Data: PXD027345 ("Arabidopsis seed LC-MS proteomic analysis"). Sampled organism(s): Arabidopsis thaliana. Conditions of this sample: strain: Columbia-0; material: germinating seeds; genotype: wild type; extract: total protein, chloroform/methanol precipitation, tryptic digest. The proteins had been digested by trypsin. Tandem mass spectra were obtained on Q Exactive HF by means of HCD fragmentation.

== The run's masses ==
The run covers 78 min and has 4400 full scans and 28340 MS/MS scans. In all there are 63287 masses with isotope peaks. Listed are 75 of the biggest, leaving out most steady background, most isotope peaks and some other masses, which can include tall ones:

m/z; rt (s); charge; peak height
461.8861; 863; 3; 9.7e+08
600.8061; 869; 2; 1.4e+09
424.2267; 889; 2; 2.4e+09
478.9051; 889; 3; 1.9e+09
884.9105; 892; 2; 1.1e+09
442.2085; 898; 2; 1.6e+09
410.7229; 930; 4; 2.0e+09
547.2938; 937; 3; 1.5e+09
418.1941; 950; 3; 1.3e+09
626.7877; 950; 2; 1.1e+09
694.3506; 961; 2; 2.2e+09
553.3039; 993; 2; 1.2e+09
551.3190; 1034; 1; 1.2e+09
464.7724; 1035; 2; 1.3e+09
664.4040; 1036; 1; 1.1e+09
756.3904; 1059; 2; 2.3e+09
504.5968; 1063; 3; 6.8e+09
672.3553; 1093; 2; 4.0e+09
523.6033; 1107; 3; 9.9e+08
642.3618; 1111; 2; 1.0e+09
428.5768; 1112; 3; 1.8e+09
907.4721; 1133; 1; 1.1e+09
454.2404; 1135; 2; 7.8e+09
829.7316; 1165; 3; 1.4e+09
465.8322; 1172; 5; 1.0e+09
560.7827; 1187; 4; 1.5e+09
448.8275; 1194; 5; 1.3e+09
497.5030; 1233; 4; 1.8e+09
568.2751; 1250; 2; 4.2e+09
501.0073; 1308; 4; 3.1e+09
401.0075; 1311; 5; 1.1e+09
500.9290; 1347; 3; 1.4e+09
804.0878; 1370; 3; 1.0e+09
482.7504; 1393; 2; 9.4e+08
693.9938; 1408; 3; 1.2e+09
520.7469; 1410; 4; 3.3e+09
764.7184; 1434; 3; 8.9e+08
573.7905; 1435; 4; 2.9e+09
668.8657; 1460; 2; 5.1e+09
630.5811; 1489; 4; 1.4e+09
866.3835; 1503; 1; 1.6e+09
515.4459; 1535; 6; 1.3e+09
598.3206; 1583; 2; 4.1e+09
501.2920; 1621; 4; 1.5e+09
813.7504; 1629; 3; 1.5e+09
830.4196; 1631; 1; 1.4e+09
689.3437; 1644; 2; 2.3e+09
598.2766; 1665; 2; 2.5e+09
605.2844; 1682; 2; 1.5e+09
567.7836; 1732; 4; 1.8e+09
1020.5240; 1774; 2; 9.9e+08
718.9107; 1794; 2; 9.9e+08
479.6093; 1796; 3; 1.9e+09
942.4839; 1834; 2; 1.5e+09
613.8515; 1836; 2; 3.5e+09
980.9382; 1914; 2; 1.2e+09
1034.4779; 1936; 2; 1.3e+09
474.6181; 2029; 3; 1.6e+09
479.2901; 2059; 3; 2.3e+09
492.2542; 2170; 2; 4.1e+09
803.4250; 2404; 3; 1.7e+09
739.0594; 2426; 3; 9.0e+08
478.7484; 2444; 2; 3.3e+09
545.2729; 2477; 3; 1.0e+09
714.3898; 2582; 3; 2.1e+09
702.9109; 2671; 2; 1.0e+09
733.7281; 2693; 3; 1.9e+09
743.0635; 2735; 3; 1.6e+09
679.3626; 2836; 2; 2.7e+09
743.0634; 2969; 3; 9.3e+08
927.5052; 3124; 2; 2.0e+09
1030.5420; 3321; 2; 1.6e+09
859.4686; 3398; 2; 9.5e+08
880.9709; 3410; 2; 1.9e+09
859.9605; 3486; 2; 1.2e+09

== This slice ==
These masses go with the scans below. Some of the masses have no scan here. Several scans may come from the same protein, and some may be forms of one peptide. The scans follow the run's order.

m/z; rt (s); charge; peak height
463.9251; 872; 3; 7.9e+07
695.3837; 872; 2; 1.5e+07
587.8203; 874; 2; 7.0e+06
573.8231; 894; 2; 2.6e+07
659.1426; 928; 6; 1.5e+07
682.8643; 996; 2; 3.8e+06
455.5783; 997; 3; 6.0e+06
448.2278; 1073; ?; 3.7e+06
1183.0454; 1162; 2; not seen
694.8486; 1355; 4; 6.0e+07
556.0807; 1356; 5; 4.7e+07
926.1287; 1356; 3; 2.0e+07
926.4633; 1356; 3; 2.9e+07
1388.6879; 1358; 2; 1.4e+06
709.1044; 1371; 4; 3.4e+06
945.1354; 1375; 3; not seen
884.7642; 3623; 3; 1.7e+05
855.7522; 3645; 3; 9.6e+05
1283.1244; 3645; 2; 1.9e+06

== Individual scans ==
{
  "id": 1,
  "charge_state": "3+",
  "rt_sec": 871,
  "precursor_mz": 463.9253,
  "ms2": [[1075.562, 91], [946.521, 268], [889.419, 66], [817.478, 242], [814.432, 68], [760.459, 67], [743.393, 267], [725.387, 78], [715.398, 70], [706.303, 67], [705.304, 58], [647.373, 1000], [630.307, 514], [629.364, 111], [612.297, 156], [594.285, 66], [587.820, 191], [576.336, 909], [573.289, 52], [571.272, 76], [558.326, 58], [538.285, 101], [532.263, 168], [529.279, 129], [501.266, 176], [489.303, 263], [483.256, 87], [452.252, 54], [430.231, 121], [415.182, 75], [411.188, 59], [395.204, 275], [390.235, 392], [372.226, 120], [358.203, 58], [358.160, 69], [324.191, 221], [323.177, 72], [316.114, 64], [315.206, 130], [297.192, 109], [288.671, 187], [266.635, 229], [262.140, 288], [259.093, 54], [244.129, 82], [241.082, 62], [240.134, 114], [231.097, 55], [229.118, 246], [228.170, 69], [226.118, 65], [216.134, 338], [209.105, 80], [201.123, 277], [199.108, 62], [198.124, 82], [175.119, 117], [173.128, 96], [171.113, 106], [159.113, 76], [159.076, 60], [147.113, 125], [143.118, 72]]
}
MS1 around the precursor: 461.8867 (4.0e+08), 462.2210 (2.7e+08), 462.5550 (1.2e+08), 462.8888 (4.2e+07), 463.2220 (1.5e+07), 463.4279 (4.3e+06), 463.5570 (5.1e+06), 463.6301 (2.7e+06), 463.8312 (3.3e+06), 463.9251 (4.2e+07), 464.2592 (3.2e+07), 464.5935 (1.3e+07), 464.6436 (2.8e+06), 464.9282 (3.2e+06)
Peak assignments: int(GL-CO) = 143.118, y1 = 147.113, int(AS) = 159.076, int(GL) = 171.113, b2-H2O = 198.124, b2-NH3 = 199.108, int(VE-CO) = 201.123, b2 = 216.134, int(KV) = 228.170, int(VE) = 229.118, int(EE-CO) = 231.097, int(EE-H2O) = 241.082, y2-H2O = 244.129, int(EE) = 259.093, y2 = 262.140, y5 2+ = 288.671, b3-H2O = 297.192, b3 = 315.206, int(EEG) = 316.114, y6 2+ = 324.191, int(VEE) = 358.160, y3-H2O = 372.226, y3 = 390.235, int(VEEG) = 415.182, int(SVKD) = 430.231, y4 = 489.303, y10-H2O 2+ = 529.279, y10 2+ = 538.285, y5-H2O = 558.326, b5 = 573.289, y5 = 576.336, y11 2+ = 587.820, b6-H2O = 612.297, y6-H2O = 629.364, b6 = 630.307, y6 = 647.373, a7 = 715.398, b7-H2O = 725.387, b7 = 743.393, y7 = 760.459, b8 = 814.432, y8 = 817.478, y9 = 946.521, y10 = 1075.562
Peptide candidates:
1. SKVEEGLASVKDK - 0.99
Protein: Late embryogenesis abundant protein (LEA) family protein (At3g17520, F4J573)

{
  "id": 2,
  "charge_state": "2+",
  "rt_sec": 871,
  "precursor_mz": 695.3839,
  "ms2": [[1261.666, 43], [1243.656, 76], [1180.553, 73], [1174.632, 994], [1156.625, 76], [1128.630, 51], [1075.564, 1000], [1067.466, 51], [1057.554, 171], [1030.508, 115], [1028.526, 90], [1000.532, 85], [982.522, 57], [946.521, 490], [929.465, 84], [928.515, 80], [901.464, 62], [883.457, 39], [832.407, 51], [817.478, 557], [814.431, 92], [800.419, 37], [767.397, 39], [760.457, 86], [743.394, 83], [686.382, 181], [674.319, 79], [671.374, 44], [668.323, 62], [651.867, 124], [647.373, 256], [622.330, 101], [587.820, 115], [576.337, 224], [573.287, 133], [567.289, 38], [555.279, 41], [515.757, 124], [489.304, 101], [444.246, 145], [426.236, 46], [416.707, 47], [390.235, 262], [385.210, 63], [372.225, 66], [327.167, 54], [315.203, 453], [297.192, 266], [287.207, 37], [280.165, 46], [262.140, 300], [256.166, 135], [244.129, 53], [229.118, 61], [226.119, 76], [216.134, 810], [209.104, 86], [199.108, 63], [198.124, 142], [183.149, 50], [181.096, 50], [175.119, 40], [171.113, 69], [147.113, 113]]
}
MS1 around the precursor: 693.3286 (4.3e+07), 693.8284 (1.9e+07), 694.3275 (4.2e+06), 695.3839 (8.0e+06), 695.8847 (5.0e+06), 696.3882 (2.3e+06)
Same neutral mass as scan 1, in a different charge state and at about the same time. Recurring here: scan 1's y4, y5, y6, y7, y8, y9, y10 and y11 2+.
Peak assignments: y1 = 147.113, int(GL) = 171.113, b2-H2O = 198.124, b2-NH3 = 199.108, b2 = 216.134, int(VE) = 229.118, y2-H2O = 244.129, y2 = 262.140, a3 = 287.207, b3-H2O = 297.192, b3 = 315.203, y3-H2O = 372.225, y3 = 390.235, b4-H2O = 426.236, b4 = 444.246, y4 = 489.304, b5-H2O = 555.279, b5 = 573.287, y5 = 576.337, y11 2+ = 587.820, b12 2+ = 622.330, y6 = 647.373, y12 2+ = 651.867, p-H2O 2+ = 686.382, b7 = 743.394, y7 = 760.457, b8 = 814.431, y8 = 817.478, b9-H2O = 883.457, b9 = 901.464, y9-H2O = 928.515, y9 = 946.521, b10-H2O = 982.522, b10 = 1000.532, y10-H2O = 1057.554, y10 = 1075.564, b11 = 1128.630, y11-H2O = 1156.625, y11 = 1174.632, b12 = 1243.656
Peptide candidates:
1. SKVEEGLASVKDK - 0.99
Protein: Late embryogenesis abundant protein (LEA) family protein (At3g17520, F4J573)

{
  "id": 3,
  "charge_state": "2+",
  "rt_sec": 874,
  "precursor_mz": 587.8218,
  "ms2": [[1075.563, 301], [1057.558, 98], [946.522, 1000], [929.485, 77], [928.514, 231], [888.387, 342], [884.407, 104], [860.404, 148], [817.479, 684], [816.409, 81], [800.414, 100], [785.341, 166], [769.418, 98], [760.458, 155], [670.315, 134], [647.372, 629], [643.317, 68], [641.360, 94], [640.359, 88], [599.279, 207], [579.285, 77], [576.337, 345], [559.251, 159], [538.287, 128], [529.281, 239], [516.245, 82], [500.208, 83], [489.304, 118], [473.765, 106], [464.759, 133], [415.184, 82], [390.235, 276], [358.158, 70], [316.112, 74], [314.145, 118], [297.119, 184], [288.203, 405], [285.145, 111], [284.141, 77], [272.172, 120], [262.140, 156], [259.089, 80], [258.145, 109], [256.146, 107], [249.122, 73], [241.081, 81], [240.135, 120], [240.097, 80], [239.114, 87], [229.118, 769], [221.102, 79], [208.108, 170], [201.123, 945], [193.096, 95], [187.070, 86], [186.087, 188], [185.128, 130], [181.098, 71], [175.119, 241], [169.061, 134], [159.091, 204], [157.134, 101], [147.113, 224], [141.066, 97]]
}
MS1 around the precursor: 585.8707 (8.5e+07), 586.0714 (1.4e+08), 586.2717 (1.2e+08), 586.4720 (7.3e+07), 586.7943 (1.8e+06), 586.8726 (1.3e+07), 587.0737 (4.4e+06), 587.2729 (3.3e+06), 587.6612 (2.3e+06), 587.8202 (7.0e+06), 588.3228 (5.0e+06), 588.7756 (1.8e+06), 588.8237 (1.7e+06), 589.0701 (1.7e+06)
Against scan 2, the neutral mass is about 215.12 Da lighter. Recurring here: scan 2's y3, y4, y5, y6, y7, y8, y9 and y10. Shifted by that mass: that scan's b4 to 229.118 (b2 here), b5 to 358.158 (b3 here).
Peak assignments: y1 = 147.113, int(LA-CO) = 157.134, int(EG-H2O) = 169.061, int(LA) = 185.128, int(EG) = 187.070, a2 = 201.123, b2 = 229.118, int(ASV-H2O) = 240.135, int(ASV) = 258.145, y2 = 262.140, int(EEG) = 316.112, b3 = 358.158, y3 = 390.235, b4 = 415.184, y9-H2O 2+ = 464.759, y9 2+ = 473.765, y4 = 489.304, y10-H2O 2+ = 529.281, y10 2+ = 538.287, y5 = 576.337, y6 = 647.372, y7 = 760.458, y8 = 817.479, y9-H2O = 928.514, y9 = 946.522, y10-H2O = 1057.558, y10 = 1075.563
Peptide candidates:
1. VEEGLASVKDK - 0.99
Protein: Late embryogenesis abundant protein (LEA) family protein (At3g17520, F4J573)

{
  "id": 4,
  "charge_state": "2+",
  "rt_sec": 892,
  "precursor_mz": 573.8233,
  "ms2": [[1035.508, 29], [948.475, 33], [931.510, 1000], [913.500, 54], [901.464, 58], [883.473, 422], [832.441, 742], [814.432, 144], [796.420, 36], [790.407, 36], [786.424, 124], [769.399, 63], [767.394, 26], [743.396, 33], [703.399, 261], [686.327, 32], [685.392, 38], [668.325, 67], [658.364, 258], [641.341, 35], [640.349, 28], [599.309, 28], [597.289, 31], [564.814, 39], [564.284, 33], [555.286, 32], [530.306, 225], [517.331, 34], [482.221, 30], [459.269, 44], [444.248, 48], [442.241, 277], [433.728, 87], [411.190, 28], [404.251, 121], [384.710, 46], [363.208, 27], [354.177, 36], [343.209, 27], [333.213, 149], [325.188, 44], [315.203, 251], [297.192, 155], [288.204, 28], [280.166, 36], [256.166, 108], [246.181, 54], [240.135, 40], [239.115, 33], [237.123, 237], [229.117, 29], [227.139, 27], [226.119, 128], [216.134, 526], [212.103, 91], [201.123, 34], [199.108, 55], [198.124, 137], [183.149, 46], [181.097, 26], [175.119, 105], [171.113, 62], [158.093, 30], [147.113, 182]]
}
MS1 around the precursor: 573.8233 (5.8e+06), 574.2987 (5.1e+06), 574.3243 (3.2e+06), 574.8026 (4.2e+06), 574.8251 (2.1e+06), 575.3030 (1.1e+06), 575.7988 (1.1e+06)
Against scan 2, the neutral mass is about 243.12 Da lighter. The peaks in common include that scan's b2, b3, b4, b7, b8, b9 and y1. Moved by the same mass: scan 2's y4 to 246.181 (y2 here), y5 to 333.213 (y3 here), y6 to 404.251 (y4 here), y7 to 517.331 (y5 here), y9 to 703.399 (y7 here).
Peak assignments: y1 = 147.113, int(GL) = 171.113, b2-H2O = 198.124, b2-NH3 = 199.108, int(VE-CO) = 201.123, b2 = 216.134, int(VE) = 229.117, y2 = 246.181, b3-H2O = 297.192, b3 = 315.203, y3 = 333.213, y4 = 404.251, b4 = 444.248, y5 = 517.331, y10 2+ = 530.306, p-H2O 2+ = 564.814, y7-H2O = 685.392, y7 = 703.399, b7 = 743.396, b8-H2O = 796.420, b8 = 814.432, y8 = 832.441, b9 = 901.464, y9-H2O = 913.500, y9 = 931.510
Peptide candidates:
1. SKVEEGLASVK - 0.99
Protein: Late embryogenesis abundant protein (LEA) family protein (At3g17520, F4J573)

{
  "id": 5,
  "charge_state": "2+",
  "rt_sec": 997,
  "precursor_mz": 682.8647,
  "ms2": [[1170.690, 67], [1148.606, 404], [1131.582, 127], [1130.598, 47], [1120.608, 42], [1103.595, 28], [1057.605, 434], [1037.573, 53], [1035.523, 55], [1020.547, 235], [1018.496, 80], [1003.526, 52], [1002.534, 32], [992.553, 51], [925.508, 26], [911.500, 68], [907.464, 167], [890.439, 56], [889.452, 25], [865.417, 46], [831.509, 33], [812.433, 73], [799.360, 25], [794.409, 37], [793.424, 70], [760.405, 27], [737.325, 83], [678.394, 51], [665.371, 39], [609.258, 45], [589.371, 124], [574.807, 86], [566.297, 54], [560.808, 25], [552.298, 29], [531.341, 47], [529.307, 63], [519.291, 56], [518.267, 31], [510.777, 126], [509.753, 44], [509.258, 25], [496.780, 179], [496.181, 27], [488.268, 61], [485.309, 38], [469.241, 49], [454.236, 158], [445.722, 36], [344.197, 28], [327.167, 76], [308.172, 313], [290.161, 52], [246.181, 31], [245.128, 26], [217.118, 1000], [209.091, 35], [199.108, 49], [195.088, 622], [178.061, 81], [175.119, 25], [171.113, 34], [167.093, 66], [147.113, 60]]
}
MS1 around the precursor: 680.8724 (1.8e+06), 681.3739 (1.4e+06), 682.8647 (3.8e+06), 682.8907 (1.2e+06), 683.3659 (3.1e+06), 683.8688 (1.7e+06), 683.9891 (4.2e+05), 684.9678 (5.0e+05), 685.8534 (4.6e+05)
Peak assignments: b2 = 171.113, y2-H2O = 199.108, y2 = 217.118, y3-H2O = 327.167, b8-NH3 2+ = 445.722, b8 2+ = 454.236, int(HEDN) = 496.181, b9 2+ = 510.777, b5-H2O = 531.341, b10-NH3 2+ = 566.297, b10 2+ = 574.807, b6 = 678.394, b7 = 793.424, b8-H2O = 889.452, b8-NH3 = 890.439, b8 = 907.464, a9 = 992.553, b9-H2O = 1002.534, b9-NH3 = 1003.526, b9 = 1020.547, a10 = 1120.608, b10-H2O = 1130.598, b10-NH3 = 1131.582, b10 = 1148.606
Peptide candidates:
1. IGLKHEDNIQPT - 0.99
Protein: Late embryogenesis abundant protein (LEA) family protein (At3g17520, F4J573)

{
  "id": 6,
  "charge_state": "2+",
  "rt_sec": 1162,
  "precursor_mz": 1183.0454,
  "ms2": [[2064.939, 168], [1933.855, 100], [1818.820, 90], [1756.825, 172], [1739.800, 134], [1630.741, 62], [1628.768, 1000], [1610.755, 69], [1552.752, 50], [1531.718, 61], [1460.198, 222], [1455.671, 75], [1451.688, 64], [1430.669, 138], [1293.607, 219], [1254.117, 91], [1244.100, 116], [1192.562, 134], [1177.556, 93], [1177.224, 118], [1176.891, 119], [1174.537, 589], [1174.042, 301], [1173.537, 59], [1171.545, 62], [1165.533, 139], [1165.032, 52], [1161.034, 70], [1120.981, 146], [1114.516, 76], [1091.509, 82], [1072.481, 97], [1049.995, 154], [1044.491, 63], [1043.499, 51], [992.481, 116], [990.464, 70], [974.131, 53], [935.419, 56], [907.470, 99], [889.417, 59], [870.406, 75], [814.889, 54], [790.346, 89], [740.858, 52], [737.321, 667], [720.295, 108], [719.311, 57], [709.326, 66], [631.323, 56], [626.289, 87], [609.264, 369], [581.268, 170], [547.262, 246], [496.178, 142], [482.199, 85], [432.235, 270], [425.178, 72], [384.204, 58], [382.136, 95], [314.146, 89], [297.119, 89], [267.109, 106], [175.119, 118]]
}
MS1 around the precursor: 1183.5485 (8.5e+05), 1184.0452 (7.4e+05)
Peak assignments: y1 = 175.119, b2 = 267.109, b3 = 382.136, y3 = 432.235, b4 = 496.178, y4 = 547.262, a5 = 581.268, b5 = 609.264, a6 = 709.326, b6-H2O = 719.311, b6-NH3 = 720.295, b6 = 737.321, y6 = 790.346, y14 2+ = 814.889, y15-NH3 2+ = 870.406, y7 = 889.417, b8 = 935.419, y8 = 990.464, y17 2+ = 992.481, a9 = 1044.491, y18 2+ = 1049.995, b9 = 1072.481, y9 = 1091.509, y19 2+ = 1114.516, b10 = 1173.537, p-H2O 2+ = 1174.042, p-NH3 2+ = 1174.537, y10 = 1192.562, y11 = 1293.607, y12 = 1430.669, y13 = 1531.718, y14-H2O = 1610.755, y14 = 1628.768, y15-NH3 = 1739.800, y15 = 1756.825, b16 = 1818.820, b17 = 1933.855
Peptide candidates:
1. HEDNIQPTHTTTTVQDDAWR - 0.99
Protein: Late embryogenesis abundant protein (LEA) family protein (At3g17520, F4J573)

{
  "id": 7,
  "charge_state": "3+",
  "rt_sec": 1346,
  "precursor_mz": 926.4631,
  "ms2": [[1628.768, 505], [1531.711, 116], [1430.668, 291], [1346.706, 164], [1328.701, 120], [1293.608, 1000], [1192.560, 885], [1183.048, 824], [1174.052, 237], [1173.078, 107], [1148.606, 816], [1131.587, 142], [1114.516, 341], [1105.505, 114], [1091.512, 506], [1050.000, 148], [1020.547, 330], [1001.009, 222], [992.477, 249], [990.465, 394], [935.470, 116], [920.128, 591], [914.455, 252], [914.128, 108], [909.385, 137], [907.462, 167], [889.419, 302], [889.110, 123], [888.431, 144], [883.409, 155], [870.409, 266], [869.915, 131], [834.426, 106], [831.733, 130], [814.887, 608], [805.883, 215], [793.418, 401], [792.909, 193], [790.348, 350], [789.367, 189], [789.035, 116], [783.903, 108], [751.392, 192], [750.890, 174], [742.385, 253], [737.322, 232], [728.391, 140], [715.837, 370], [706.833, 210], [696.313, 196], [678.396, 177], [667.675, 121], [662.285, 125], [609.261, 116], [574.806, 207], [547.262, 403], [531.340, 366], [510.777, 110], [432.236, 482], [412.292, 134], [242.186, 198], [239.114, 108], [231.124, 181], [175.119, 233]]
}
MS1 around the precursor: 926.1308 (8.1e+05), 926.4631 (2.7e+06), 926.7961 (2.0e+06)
Peak assignments: y1 = 175.119, int(TH) = 239.114, int(LK) = 242.186, b4 = 412.292, y3 = 432.236, b9 2+ = 510.777, b5-H2O = 531.340, y4 = 547.262, b10 2+ = 574.806, y5 = 662.285, b6 = 678.396, y12-H2O 2+ = 706.833, y12 2+ = 715.837, b13 2+ = 742.385, b14-H2O 2+ = 783.903, y6 = 790.348, b14 2+ = 792.909, b7 = 793.418, y14-H2O 2+ = 805.883, y14 2+ = 814.887, y21 3+ = 831.733, b15-H2O 2+ = 834.426, y15-H2O 2+ = 869.915, y15-NH3 2+ = 870.409, y23 3+ = 888.431, y7 = 889.419, b8 = 907.462, p-H2O 3+ = 920.128, y8 = 990.465, y17 2+ = 992.477, b9 = 1020.547, y18 2+ = 1050.000, y9 = 1091.512, y19-H2O 2+ = 1105.505, y19 2+ = 1114.516, b10-NH3 = 1131.587, b10 = 1148.606, b21 2+ = 1173.078, y20 2+ = 1183.048, y10 = 1192.560, y11 = 1293.608, b12-H2O = 1328.701, b12 = 1346.706, y12 = 1430.668, y13 = 1531.711, y14 = 1628.768
Peptide candidates:
1. IGLKHEDNIQPTHTTTTVQDDAWR as its M+1 isotope - 0.99
Protein: Late embryogenesis abundant protein (LEA) family protein (At3g17520, F4J573)

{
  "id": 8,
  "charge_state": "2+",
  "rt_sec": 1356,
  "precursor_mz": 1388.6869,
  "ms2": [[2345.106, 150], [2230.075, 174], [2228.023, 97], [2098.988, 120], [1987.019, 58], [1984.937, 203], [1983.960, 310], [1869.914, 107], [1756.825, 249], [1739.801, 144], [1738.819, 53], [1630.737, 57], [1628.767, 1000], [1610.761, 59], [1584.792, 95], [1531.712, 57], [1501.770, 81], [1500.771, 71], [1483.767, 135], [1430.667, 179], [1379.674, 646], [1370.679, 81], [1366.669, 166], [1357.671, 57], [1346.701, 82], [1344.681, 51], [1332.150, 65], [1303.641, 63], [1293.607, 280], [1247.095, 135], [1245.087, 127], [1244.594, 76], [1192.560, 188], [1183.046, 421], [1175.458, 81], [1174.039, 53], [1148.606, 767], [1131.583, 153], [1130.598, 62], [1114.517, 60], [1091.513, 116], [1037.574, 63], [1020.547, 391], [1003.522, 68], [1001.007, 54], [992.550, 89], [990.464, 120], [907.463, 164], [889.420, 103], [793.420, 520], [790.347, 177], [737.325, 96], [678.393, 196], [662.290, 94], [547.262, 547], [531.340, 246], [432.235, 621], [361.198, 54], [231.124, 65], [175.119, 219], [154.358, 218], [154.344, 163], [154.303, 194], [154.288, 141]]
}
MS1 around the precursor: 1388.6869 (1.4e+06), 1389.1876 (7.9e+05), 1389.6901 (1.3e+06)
Against scan 6, the neutral mass is about 411.28 Da heavier. Recurring here: scan 6's y9, y10, y11, y12, y13, y14, y15 and y19 2+. Shifted by that mass: scan 6's b2 to 678.393 (b6 here), b3 to 793.420 (b7 here), b4 to 907.463 (b8 here), b5 to 1020.547 (b9 here), b6 to 1148.606 (b10 here).
Peak assignments: y1 = 175.119, y2 = 361.198, y3 = 432.235, b5-H2O = 531.340, y4 = 547.262, y5 = 662.290, b6 = 678.393, y6 = 790.347, b7 = 793.420, y7 = 889.420, b8 = 907.463, y8 = 990.464, a9 = 992.550, b9-NH3 = 1003.522, b9 = 1020.547, y9 = 1091.513, y19 2+ = 1114.517, b10-H2O = 1130.598, b10-NH3 = 1131.583, b10 = 1148.606, y20-H2O 2+ = 1174.039, y20 2+ = 1183.046, y10 = 1192.560, y21 2+ = 1247.095, y11 = 1293.607, y22 2+ = 1303.641, y23 2+ = 1332.150, b12 = 1346.701, p-H2O 2+ = 1379.674, y12 = 1430.667, b13 = 1483.767, y13 = 1531.712, y14-H2O = 1610.761, y14 = 1628.767, y15-H2O = 1738.819, y15-NH3 = 1739.801, y15 = 1756.825, y16 = 1869.914, y17 = 1983.960, b18 = 1987.019, y18 = 2098.988, y19 = 2228.023
Peptide candidates:
1. IGLKHEDNIQPTHTTTTVQDDAWR - 0.99
Protein: Late embryogenesis abundant protein (LEA) family protein (At3g17520, F4J573)

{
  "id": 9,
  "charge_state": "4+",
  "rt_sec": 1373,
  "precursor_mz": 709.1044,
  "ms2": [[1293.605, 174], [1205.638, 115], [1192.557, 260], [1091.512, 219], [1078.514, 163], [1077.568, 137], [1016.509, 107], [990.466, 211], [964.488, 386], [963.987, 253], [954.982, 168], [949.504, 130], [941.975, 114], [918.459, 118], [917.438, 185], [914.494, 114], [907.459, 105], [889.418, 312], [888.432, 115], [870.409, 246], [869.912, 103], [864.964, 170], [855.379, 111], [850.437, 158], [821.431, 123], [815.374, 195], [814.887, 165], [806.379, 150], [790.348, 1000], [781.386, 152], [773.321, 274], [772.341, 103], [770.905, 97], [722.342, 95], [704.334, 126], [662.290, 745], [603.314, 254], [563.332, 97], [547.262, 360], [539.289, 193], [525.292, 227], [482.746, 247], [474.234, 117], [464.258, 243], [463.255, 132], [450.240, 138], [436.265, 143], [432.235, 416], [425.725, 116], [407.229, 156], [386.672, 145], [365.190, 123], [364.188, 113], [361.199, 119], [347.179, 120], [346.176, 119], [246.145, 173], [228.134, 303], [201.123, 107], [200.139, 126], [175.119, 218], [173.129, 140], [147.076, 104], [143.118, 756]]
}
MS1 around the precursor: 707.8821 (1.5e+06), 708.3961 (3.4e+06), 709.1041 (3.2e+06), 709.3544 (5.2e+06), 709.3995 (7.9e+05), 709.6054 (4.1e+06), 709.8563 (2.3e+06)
Relative to scan 8, the neutral mass is about 57.03 Da heavier. The peaks in common include scan 8's y4, y5, y6, y7, y8, y9, y10 and y11. Shifted by that mass: that scan's b7 to 850.437, b8 to 964.488, b9 to 1077.568, b10 to 1205.638.
Peak assignments: a1 = 143.118, int(TV-CO) = 173.129, y1 = 175.119, a2 = 200.139, int(TV) = 201.123, b2 = 228.134, y2 = 361.199, y6-H2O 2+ = 386.672, b7 2+ = 425.725, y3 = 432.235, int(GLKH) = 436.265, b8-NH3 2+ = 474.234, b8 2+ = 482.746, b9 2+ = 539.289, y4 = 547.262, b10 2+ = 603.314, y5 = 662.290, y6-H2O = 772.341, y6-NH3 = 773.321, y6 = 790.348, y14-NH3 2+ = 806.379, y14 2+ = 814.887, b7 = 850.437, y15-H2O 2+ = 869.912, y15-NH3 2+ = 870.409, y23 3+ = 888.432, y7 = 889.418, b17-H2O 2+ = 963.987, b8 = 964.488, y8 = 990.466, b9 = 1077.568, y9 = 1091.512, y10 = 1192.557, b10 = 1205.638, y11 = 1293.605
Peptide candidates:
1. (cam)-IGLKHEDNIQPTHTTTTVQDDAWR - 0.70
2. none of these - 0.30
Protein: Late embryogenesis abundant protein (LEA) family protein (At3g17520, F4J573), if the peptide is right

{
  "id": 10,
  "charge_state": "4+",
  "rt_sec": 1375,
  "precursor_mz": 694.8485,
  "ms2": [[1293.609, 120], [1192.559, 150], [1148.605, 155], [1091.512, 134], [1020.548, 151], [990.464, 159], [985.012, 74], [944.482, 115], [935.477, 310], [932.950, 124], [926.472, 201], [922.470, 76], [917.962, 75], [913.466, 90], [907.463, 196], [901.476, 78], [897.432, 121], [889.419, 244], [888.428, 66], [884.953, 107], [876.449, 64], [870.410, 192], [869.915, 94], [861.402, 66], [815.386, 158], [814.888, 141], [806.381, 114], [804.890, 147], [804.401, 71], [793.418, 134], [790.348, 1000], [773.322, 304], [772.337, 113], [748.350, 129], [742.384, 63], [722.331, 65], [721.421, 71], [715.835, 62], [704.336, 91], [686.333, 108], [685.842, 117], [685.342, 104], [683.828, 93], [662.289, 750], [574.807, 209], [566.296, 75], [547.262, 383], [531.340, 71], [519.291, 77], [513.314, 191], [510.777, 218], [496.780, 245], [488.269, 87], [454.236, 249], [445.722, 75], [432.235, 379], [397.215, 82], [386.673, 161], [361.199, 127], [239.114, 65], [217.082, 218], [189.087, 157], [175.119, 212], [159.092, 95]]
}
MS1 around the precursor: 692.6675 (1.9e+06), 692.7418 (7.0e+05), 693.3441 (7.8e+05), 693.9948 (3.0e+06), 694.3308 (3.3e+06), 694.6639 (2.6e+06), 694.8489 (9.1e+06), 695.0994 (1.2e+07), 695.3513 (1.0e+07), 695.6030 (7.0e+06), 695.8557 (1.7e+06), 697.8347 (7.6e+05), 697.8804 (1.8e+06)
The same neutral mass as scan 8, in a different charge state and at about the same time. Recurring here: scan 8's y4, y5, y6, y7, y8, y9, y10 and y11.
Peak assignments: Imm-W = 159.092, y1 = 175.119, int(TH) = 239.114, y2 = 361.199, y6-H2O 2+ = 386.673, b7 2+ = 397.215, y3 = 432.235, b8-NH3 2+ = 445.722, b8 2+ = 454.236, b9 2+ = 510.777, b5-H2O = 531.340, y4 = 547.262, b10-NH3 2+ = 566.296, b10 2+ = 574.807, y5 = 662.289, y12 2+ = 715.835, b13 2+ = 742.384, y6-H2O = 772.337, y6-NH3 = 773.322, y6 = 790.348, b7 = 793.418, y14-NH3 2+ = 806.381, y14 2+ = 814.888, y14 2+ 13C = 815.386, y15-H2O 2+ = 869.915, y15-NH3 2+ = 870.410, b16-H2O 2+ = 884.953, y23 3+ = 888.428, y7 = 889.419, b8 = 907.463, b17 2+ = 944.482, b18-H2O 2+ = 985.012, y8 = 990.464, b9 = 1020.548, y9 = 1091.512, b10 = 1148.605, y10 = 1192.559, y11 = 1293.609
Peptide candidates:
1. IGLKHEDNIQPTHTTTTVQDDAWR - 0.99
Protein: Late embryogenesis abundant protein (LEA) family protein (At3g17520, F4J573)

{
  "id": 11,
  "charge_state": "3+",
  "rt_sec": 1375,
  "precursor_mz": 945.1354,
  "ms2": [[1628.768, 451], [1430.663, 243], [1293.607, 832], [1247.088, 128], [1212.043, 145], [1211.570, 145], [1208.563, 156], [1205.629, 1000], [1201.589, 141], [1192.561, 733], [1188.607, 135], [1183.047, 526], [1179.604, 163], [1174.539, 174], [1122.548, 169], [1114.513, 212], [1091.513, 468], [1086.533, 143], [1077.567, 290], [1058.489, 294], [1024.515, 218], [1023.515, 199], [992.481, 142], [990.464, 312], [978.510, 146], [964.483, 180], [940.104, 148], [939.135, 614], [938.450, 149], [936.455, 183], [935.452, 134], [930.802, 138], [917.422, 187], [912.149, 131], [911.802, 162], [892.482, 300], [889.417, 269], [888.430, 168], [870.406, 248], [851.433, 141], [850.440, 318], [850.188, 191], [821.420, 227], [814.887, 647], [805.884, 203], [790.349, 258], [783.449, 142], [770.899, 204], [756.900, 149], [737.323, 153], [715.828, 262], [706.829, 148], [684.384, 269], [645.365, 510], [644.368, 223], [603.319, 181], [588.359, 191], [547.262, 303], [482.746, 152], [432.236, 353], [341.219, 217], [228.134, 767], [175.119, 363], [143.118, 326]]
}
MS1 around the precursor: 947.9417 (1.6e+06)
Against scan 10, the neutral mass is about 57.02 Da heavier. Recurring here: that scan's y6, y7, y8, y9, y10, y11, y14 2+ and y23 3+. Moved by the same mass, divided by the ion's charge: that scan's b7 to 850.440, b8 to 964.483, b8 2+ to 482.746, b9 to 1077.567, b10 to 1205.629.
Peak assignments: a1 = 143.118, y1 = 175.119, b2 = 228.134, b3 = 341.219, y3 = 432.236, b8 2+ = 482.746, y4 = 547.262, b5-H2O = 588.359, b10 2+ = 603.319, y12-H2O 2+ = 706.829, b13 2+ = 770.899, y6 = 790.349, y14-H2O 2+ = 805.884, y14 2+ = 814.887, b14 2+ = 821.420, b7 = 850.440, y15-NH3 2+ = 870.406, y23 3+ = 888.430, y7 = 889.417, y16 2+ = 935.452, p-H2O 3+ = 939.135, b8 = 964.483, y8 = 990.464, y17 2+ = 992.481, b9 = 1077.567, y9 = 1091.513, y19 2+ = 1114.513, y10-H2O = 1174.539, y20 2+ = 1183.047, b10-NH3 = 1188.607, y10 = 1192.561, b21 2+ = 1201.589, b10 = 1205.629, y21 2+ = 1247.088, y11 = 1293.607, y12 = 1430.663, y14 = 1628.768
Peptide candidates:
1. (cam)-IGLKHEDNIQPTHTTTTVQDDAWR - 0.65
2. none of these - 0.35
Protein: Late embryogenesis abundant protein (LEA) family protein (At3g17520, F4J573), if the peptide is right

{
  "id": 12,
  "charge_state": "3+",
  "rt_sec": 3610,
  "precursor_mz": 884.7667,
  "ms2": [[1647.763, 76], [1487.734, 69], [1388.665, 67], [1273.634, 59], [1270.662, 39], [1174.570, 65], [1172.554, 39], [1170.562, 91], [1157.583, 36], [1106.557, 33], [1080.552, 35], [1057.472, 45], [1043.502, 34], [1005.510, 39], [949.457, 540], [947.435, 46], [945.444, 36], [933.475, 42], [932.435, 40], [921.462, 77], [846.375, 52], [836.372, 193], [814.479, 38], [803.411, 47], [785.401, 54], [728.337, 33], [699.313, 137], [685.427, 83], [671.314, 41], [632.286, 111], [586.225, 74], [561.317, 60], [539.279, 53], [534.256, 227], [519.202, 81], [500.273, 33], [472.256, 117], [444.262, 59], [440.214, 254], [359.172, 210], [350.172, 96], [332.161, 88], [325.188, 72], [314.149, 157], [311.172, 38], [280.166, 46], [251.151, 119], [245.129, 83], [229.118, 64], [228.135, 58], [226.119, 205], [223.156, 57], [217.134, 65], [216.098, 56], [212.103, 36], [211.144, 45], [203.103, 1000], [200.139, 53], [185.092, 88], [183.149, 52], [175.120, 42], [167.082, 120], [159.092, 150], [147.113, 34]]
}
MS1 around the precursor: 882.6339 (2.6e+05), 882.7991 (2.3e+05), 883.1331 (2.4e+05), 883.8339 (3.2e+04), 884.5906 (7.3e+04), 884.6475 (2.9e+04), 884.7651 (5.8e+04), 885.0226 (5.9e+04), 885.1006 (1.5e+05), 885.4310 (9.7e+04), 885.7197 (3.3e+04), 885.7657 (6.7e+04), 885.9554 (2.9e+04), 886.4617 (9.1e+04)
Peak assignments: int(LP-CO) = 183.149, y2-H2O = 185.092, int(QV-CO) = 200.139, y2 = 203.103, int(LP) = 211.144, int(PN) = 212.103, int(PF-CO) = 217.134, a2 = 223.156, int(PQ) = 226.119, int(QV) = 228.135, int(DI) = 229.118, int(PF) = 245.129, b2 = 251.151, int(PNV) = 311.172, int(LPN) = 325.188, y3-H2O = 332.161, y3 = 350.172, int(PFN) = 359.172, int(PQVD) = 440.214, int(PFNI) = 472.256, int(C(cam)PFN) = 519.202, y5 = 534.256, int(PQVDV) = 539.279, b5 = 561.317, int(PNVC(cam)DI) = 699.313, b7 = 836.372, a8 = 921.462, b8-NH3 = 932.435, b8 = 949.457, y9 = 1005.510, b10 = 1174.570, b11 = 1273.634, b12 = 1388.665, b13 = 1487.734, b14 = 1647.763
Peptide candidates:
1. HLPNVC(cam)DIPQVDVC(cam)PFNIPSFPS - 0.99
Protein: 2S seed storage protein 1 (AT2S1, P15457)

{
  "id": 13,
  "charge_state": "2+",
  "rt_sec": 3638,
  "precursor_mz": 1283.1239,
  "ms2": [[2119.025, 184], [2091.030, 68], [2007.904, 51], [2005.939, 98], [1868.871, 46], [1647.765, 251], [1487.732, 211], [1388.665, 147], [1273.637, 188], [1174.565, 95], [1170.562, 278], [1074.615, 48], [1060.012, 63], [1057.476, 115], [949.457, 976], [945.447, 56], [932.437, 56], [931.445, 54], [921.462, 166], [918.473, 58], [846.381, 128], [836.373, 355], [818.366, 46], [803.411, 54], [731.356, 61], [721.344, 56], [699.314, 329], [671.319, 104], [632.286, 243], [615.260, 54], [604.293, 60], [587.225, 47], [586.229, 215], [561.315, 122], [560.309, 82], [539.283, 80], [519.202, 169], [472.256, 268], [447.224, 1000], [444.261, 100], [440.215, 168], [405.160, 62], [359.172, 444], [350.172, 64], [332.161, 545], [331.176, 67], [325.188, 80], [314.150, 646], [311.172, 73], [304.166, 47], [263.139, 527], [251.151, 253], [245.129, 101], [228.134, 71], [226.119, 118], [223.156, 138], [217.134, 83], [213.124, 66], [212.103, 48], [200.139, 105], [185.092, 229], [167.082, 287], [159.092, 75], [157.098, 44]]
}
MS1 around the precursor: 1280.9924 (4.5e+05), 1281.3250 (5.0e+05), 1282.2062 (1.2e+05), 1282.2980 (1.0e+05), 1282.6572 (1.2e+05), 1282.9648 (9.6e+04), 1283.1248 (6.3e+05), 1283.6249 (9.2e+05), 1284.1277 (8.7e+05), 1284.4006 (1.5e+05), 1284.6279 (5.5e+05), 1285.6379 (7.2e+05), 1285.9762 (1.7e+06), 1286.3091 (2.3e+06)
Compared with scan 12, this peptide measures about 87.05 Da lighter. The peaks in common include scan 12's b5, b7, b8, b10, b11, b12, b13 and b14. Shifted by that mass: scan 12's y9 to 918.473 (y8 here).
Peak assignments: int(PS-CO) = 157.098, int(PS-H2O) = 167.082, int(PS) = 185.092, int(QV-CO) = 200.139, int(PN) = 212.103, a2 = 223.156, int(PQ) = 226.119, int(QV) = 228.134, y2-H2O = 245.129, b2 = 251.151, y2 = 263.139, int(PNV) = 311.172, int(LPN) = 325.188, y3-H2O = 332.161, y3 = 350.172, int(PFN) = 359.172, int(C(cam)PF) = 405.160, int(PQVD) = 440.215, y4 = 447.224, int(PFNI) = 472.256, int(C(cam)PFN) = 519.202, int(PQVDV) = 539.283, y5 = 560.309, b5 = 561.315, int(PNVC(cam)D) = 586.229, int(PNVC(cam)DI) = 699.314, b6 = 721.344, y7-H2O = 803.411, b7-H2O = 818.366, b7 = 836.373, y8 = 918.473, a8 = 921.462, b8-H2O = 931.445, b8-NH3 = 932.437, b8 = 949.457, b18 2+ = 1060.012, b10 = 1174.565, b11 = 1273.637, b12 = 1388.665, b13 = 1487.732, b14 = 1647.765, b17 = 2005.939, a18 = 2091.030, b18 = 2119.025
Peptide candidates:
1. HLPNVC(cam)DIPQVDVC(cam)PFNIPSFP - 0.99
Protein: 2S seed storage protein 1 (AT2S1, P15457)

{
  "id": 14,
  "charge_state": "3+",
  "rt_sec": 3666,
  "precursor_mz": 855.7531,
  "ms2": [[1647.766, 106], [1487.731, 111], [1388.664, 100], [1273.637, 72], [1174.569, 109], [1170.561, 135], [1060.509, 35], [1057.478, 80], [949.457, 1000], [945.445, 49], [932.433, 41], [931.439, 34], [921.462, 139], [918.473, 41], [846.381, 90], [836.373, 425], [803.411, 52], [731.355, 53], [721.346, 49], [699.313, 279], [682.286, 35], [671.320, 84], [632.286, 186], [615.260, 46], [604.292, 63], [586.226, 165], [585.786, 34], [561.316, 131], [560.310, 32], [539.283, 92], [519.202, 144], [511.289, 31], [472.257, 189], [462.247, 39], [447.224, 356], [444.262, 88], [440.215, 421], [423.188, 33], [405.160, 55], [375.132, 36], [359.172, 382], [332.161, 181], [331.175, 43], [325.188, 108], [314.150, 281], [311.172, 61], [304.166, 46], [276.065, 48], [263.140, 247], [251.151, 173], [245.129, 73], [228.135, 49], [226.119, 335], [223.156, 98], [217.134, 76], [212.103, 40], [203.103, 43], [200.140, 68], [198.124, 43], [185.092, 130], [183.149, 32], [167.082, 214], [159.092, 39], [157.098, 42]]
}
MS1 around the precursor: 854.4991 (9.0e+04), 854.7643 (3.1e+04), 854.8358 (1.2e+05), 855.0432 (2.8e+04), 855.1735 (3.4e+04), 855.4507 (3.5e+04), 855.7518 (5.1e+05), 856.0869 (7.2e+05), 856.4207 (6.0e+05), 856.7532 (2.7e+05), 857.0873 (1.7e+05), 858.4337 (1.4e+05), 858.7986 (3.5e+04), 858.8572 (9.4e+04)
The same neutral mass as scan 13, in a different charge state and at about the same time. Shared peaks include scan 13's b11, b12, b13, b14, y2, y4, y5 and y8.
Peak assignments: int(PS-CO) = 157.098, int(PS-H2O) = 167.082, int(PS) = 185.092, int(PQ-CO) = 198.124, int(QV-CO) = 200.140, int(PN) = 212.103, a2 = 223.156, int(PQ) = 226.119, int(QV) = 228.135, y2-H2O = 245.129, b2 = 251.151, y2 = 263.140, int(C(cam)D) = 276.065, int(PNV) = 311.172, int(LPN) = 325.188, y3-H2O = 332.161, int(PFN) = 359.172, int(VC(cam)D) = 375.132, int(C(cam)PF) = 405.160, int(PQVD) = 440.215, y4 = 447.224, b4 = 462.247, int(PFNI) = 472.257, int(C(cam)PFN) = 519.202, int(PQVDV) = 539.283, y5 = 560.310, b5 = 561.316, int(PNVC(cam)D) = 586.226, int(PNVC(cam)DI) = 699.313, b6 = 721.346, y7-H2O = 803.411, b7 = 836.373, y8 = 918.473, a8 = 921.462, b8-H2O = 931.439, b8-NH3 = 932.433, b8 = 949.457, b10 = 1174.569, b11 = 1273.637, b12 = 1388.664, b13 = 1487.731, b14 = 1647.766
Peptide candidates:
1. HLPNVC(cam)DIPQVDVC(cam)PFNIPSFP - 0.99
Protein: 2S seed storage protein 1 (AT2S1, P15457)

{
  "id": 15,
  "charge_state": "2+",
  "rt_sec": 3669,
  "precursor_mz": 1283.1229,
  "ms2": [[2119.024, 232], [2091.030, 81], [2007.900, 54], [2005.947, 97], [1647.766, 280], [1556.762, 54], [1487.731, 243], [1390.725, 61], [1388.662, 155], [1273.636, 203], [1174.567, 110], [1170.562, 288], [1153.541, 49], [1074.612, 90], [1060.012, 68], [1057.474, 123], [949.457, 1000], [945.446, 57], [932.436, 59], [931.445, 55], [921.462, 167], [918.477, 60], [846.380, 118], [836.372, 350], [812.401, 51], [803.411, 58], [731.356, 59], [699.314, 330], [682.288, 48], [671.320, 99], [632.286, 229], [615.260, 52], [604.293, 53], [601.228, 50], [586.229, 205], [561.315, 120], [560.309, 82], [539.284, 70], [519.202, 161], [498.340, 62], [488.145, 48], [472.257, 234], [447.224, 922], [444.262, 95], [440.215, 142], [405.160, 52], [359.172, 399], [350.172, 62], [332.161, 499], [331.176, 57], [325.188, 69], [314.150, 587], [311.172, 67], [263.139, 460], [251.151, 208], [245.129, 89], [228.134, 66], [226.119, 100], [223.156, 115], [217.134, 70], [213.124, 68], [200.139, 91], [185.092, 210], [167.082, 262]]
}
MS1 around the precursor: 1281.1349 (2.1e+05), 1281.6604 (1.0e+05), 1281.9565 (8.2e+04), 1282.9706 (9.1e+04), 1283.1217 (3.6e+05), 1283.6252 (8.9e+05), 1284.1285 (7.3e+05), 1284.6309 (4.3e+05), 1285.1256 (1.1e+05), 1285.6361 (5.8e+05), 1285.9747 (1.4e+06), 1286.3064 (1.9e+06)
Same precursor as scan 13. Recurring here: scan 13's b14, b18, b18 2+, y2, y3, y4, y5 and y8.
Peak assignments: int(PS-H2O) = 167.082, int(PS) = 185.092, int(QV-CO) = 200.139, a2 = 223.156, int(PQ) = 226.119, int(QV) = 228.134, y2-H2O = 245.129, b2 = 251.151, y2 = 263.139, int(PNV) = 311.172, int(LPN) = 325.188, y3-H2O = 332.161, y3 = 350.172, int(PFN) = 359.172, int(C(cam)PF) = 405.160, int(PQVD) = 440.215, y4 = 447.224, int(PFNI) = 472.257, int(C(cam)PFN) = 519.202, int(PQVDV) = 539.284, y5 = 560.309, b5 = 561.315, int(PNVC(cam)D) = 586.229, int(PNVC(cam)DI) = 699.314, y7-H2O = 803.411, b7 = 836.372, y8 = 918.477, a8 = 921.462, b8-H2O = 931.445, b8-NH3 = 932.436, b8 = 949.457, b18 2+ = 1060.012, b10 = 1174.567, b11 = 1273.636, b12 = 1388.662, b13 = 1487.731, b14 = 1647.766, a18 = 2091.030, b18 = 2119.024
Peptide candidates:
1. HLPNVC(cam)DIPQVDVC(cam)PFNIPSFP - 0.99
Protein: 2S seed storage protein 1 (AT2S1, P15457)

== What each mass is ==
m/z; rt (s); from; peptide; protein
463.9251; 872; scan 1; SKVEEGLASVKDK; Late embryogenesis abundant protein (LEA) family protein (F4J573)
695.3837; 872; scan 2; SKVEEGLASVKDK; Late embryogenesis abundant protein (LEA) family protein (F4J573)
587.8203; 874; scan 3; VEEGLASVKDK; Late embryogenesis abundant protein (LEA) family protein (F4J573)
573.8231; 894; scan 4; SKVEEGLASVK; Late embryogenesis abundant protein (LEA) family protein (F4J573)
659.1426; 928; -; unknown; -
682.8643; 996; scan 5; IGLKHEDNIQPT; Late embryogenesis abundant protein (LEA) family protein (F4J573)
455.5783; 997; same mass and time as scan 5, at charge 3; IGLKHEDNIQPT; Late embryogenesis abundant protein (LEA) family protein (F4J573)
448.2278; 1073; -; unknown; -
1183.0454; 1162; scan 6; HEDNIQPTHTTTTVQDDAWR; Late embryogenesis abundant protein (LEA) family protein (F4J573)
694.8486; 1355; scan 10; IGLKHEDNIQPTHTTTTVQDDAWR; Late embryogenesis abundant protein (LEA) family protein (F4J573)
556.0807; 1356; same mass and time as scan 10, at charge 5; IGLKHEDNIQPTHTTTTVQDDAWR; Late embryogenesis abundant protein (LEA) family protein (F4J573)
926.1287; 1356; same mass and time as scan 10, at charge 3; IGLKHEDNIQPTHTTTTVQDDAWR; Late embryogenesis abundant protein (LEA) family protein (F4J573)
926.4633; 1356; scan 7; IGLKHEDNIQPTHTTTTVQDDAWR as its M+1 isotope; Late embryogenesis abundant protein (LEA) family protein (F4J573)
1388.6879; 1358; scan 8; IGLKHEDNIQPTHTTTTVQDDAWR; Late embryogenesis abundant protein (LEA) family protein (F4J573)
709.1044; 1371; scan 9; (cam)-IGLKHEDNIQPTHTTTTVQDDAWR (uncertain); Late embryogenesis abundant protein (LEA) family protein (F4J573), if the peptide is right
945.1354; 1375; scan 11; (cam)-IGLKHEDNIQPTHTTTTVQDDAWR (uncertain); Late embryogenesis abundant protein (LEA) family protein (F4J573), if the peptide is right
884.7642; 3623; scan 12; HLPNVC(cam)DIPQVDVC(cam)PFNIPSFPS; AT2S1
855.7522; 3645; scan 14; HLPNVC(cam)DIPQVDVC(cam)PFNIPSFP; AT2S1
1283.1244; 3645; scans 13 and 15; HLPNVC(cam)DIPQVDVC(cam)PFNIPSFP; AT2S1

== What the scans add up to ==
- Scans 1, 2, 3, 4, 5, 6, 7, 8 and 10: 6 peptides of Late embryogenesis abundant protein (LEA) family protein (At3g17520, F4J573). These scans cover residues 48-71 and 107-119 of its 298 residues. Scans 9 and 11 may belong here too.
- Scans 12, 13, 14 and 15: 2 peptides of 2S seed storage protein 1 (AT2S1, P15457). These scans cover residues 140-162 of its 164 residues.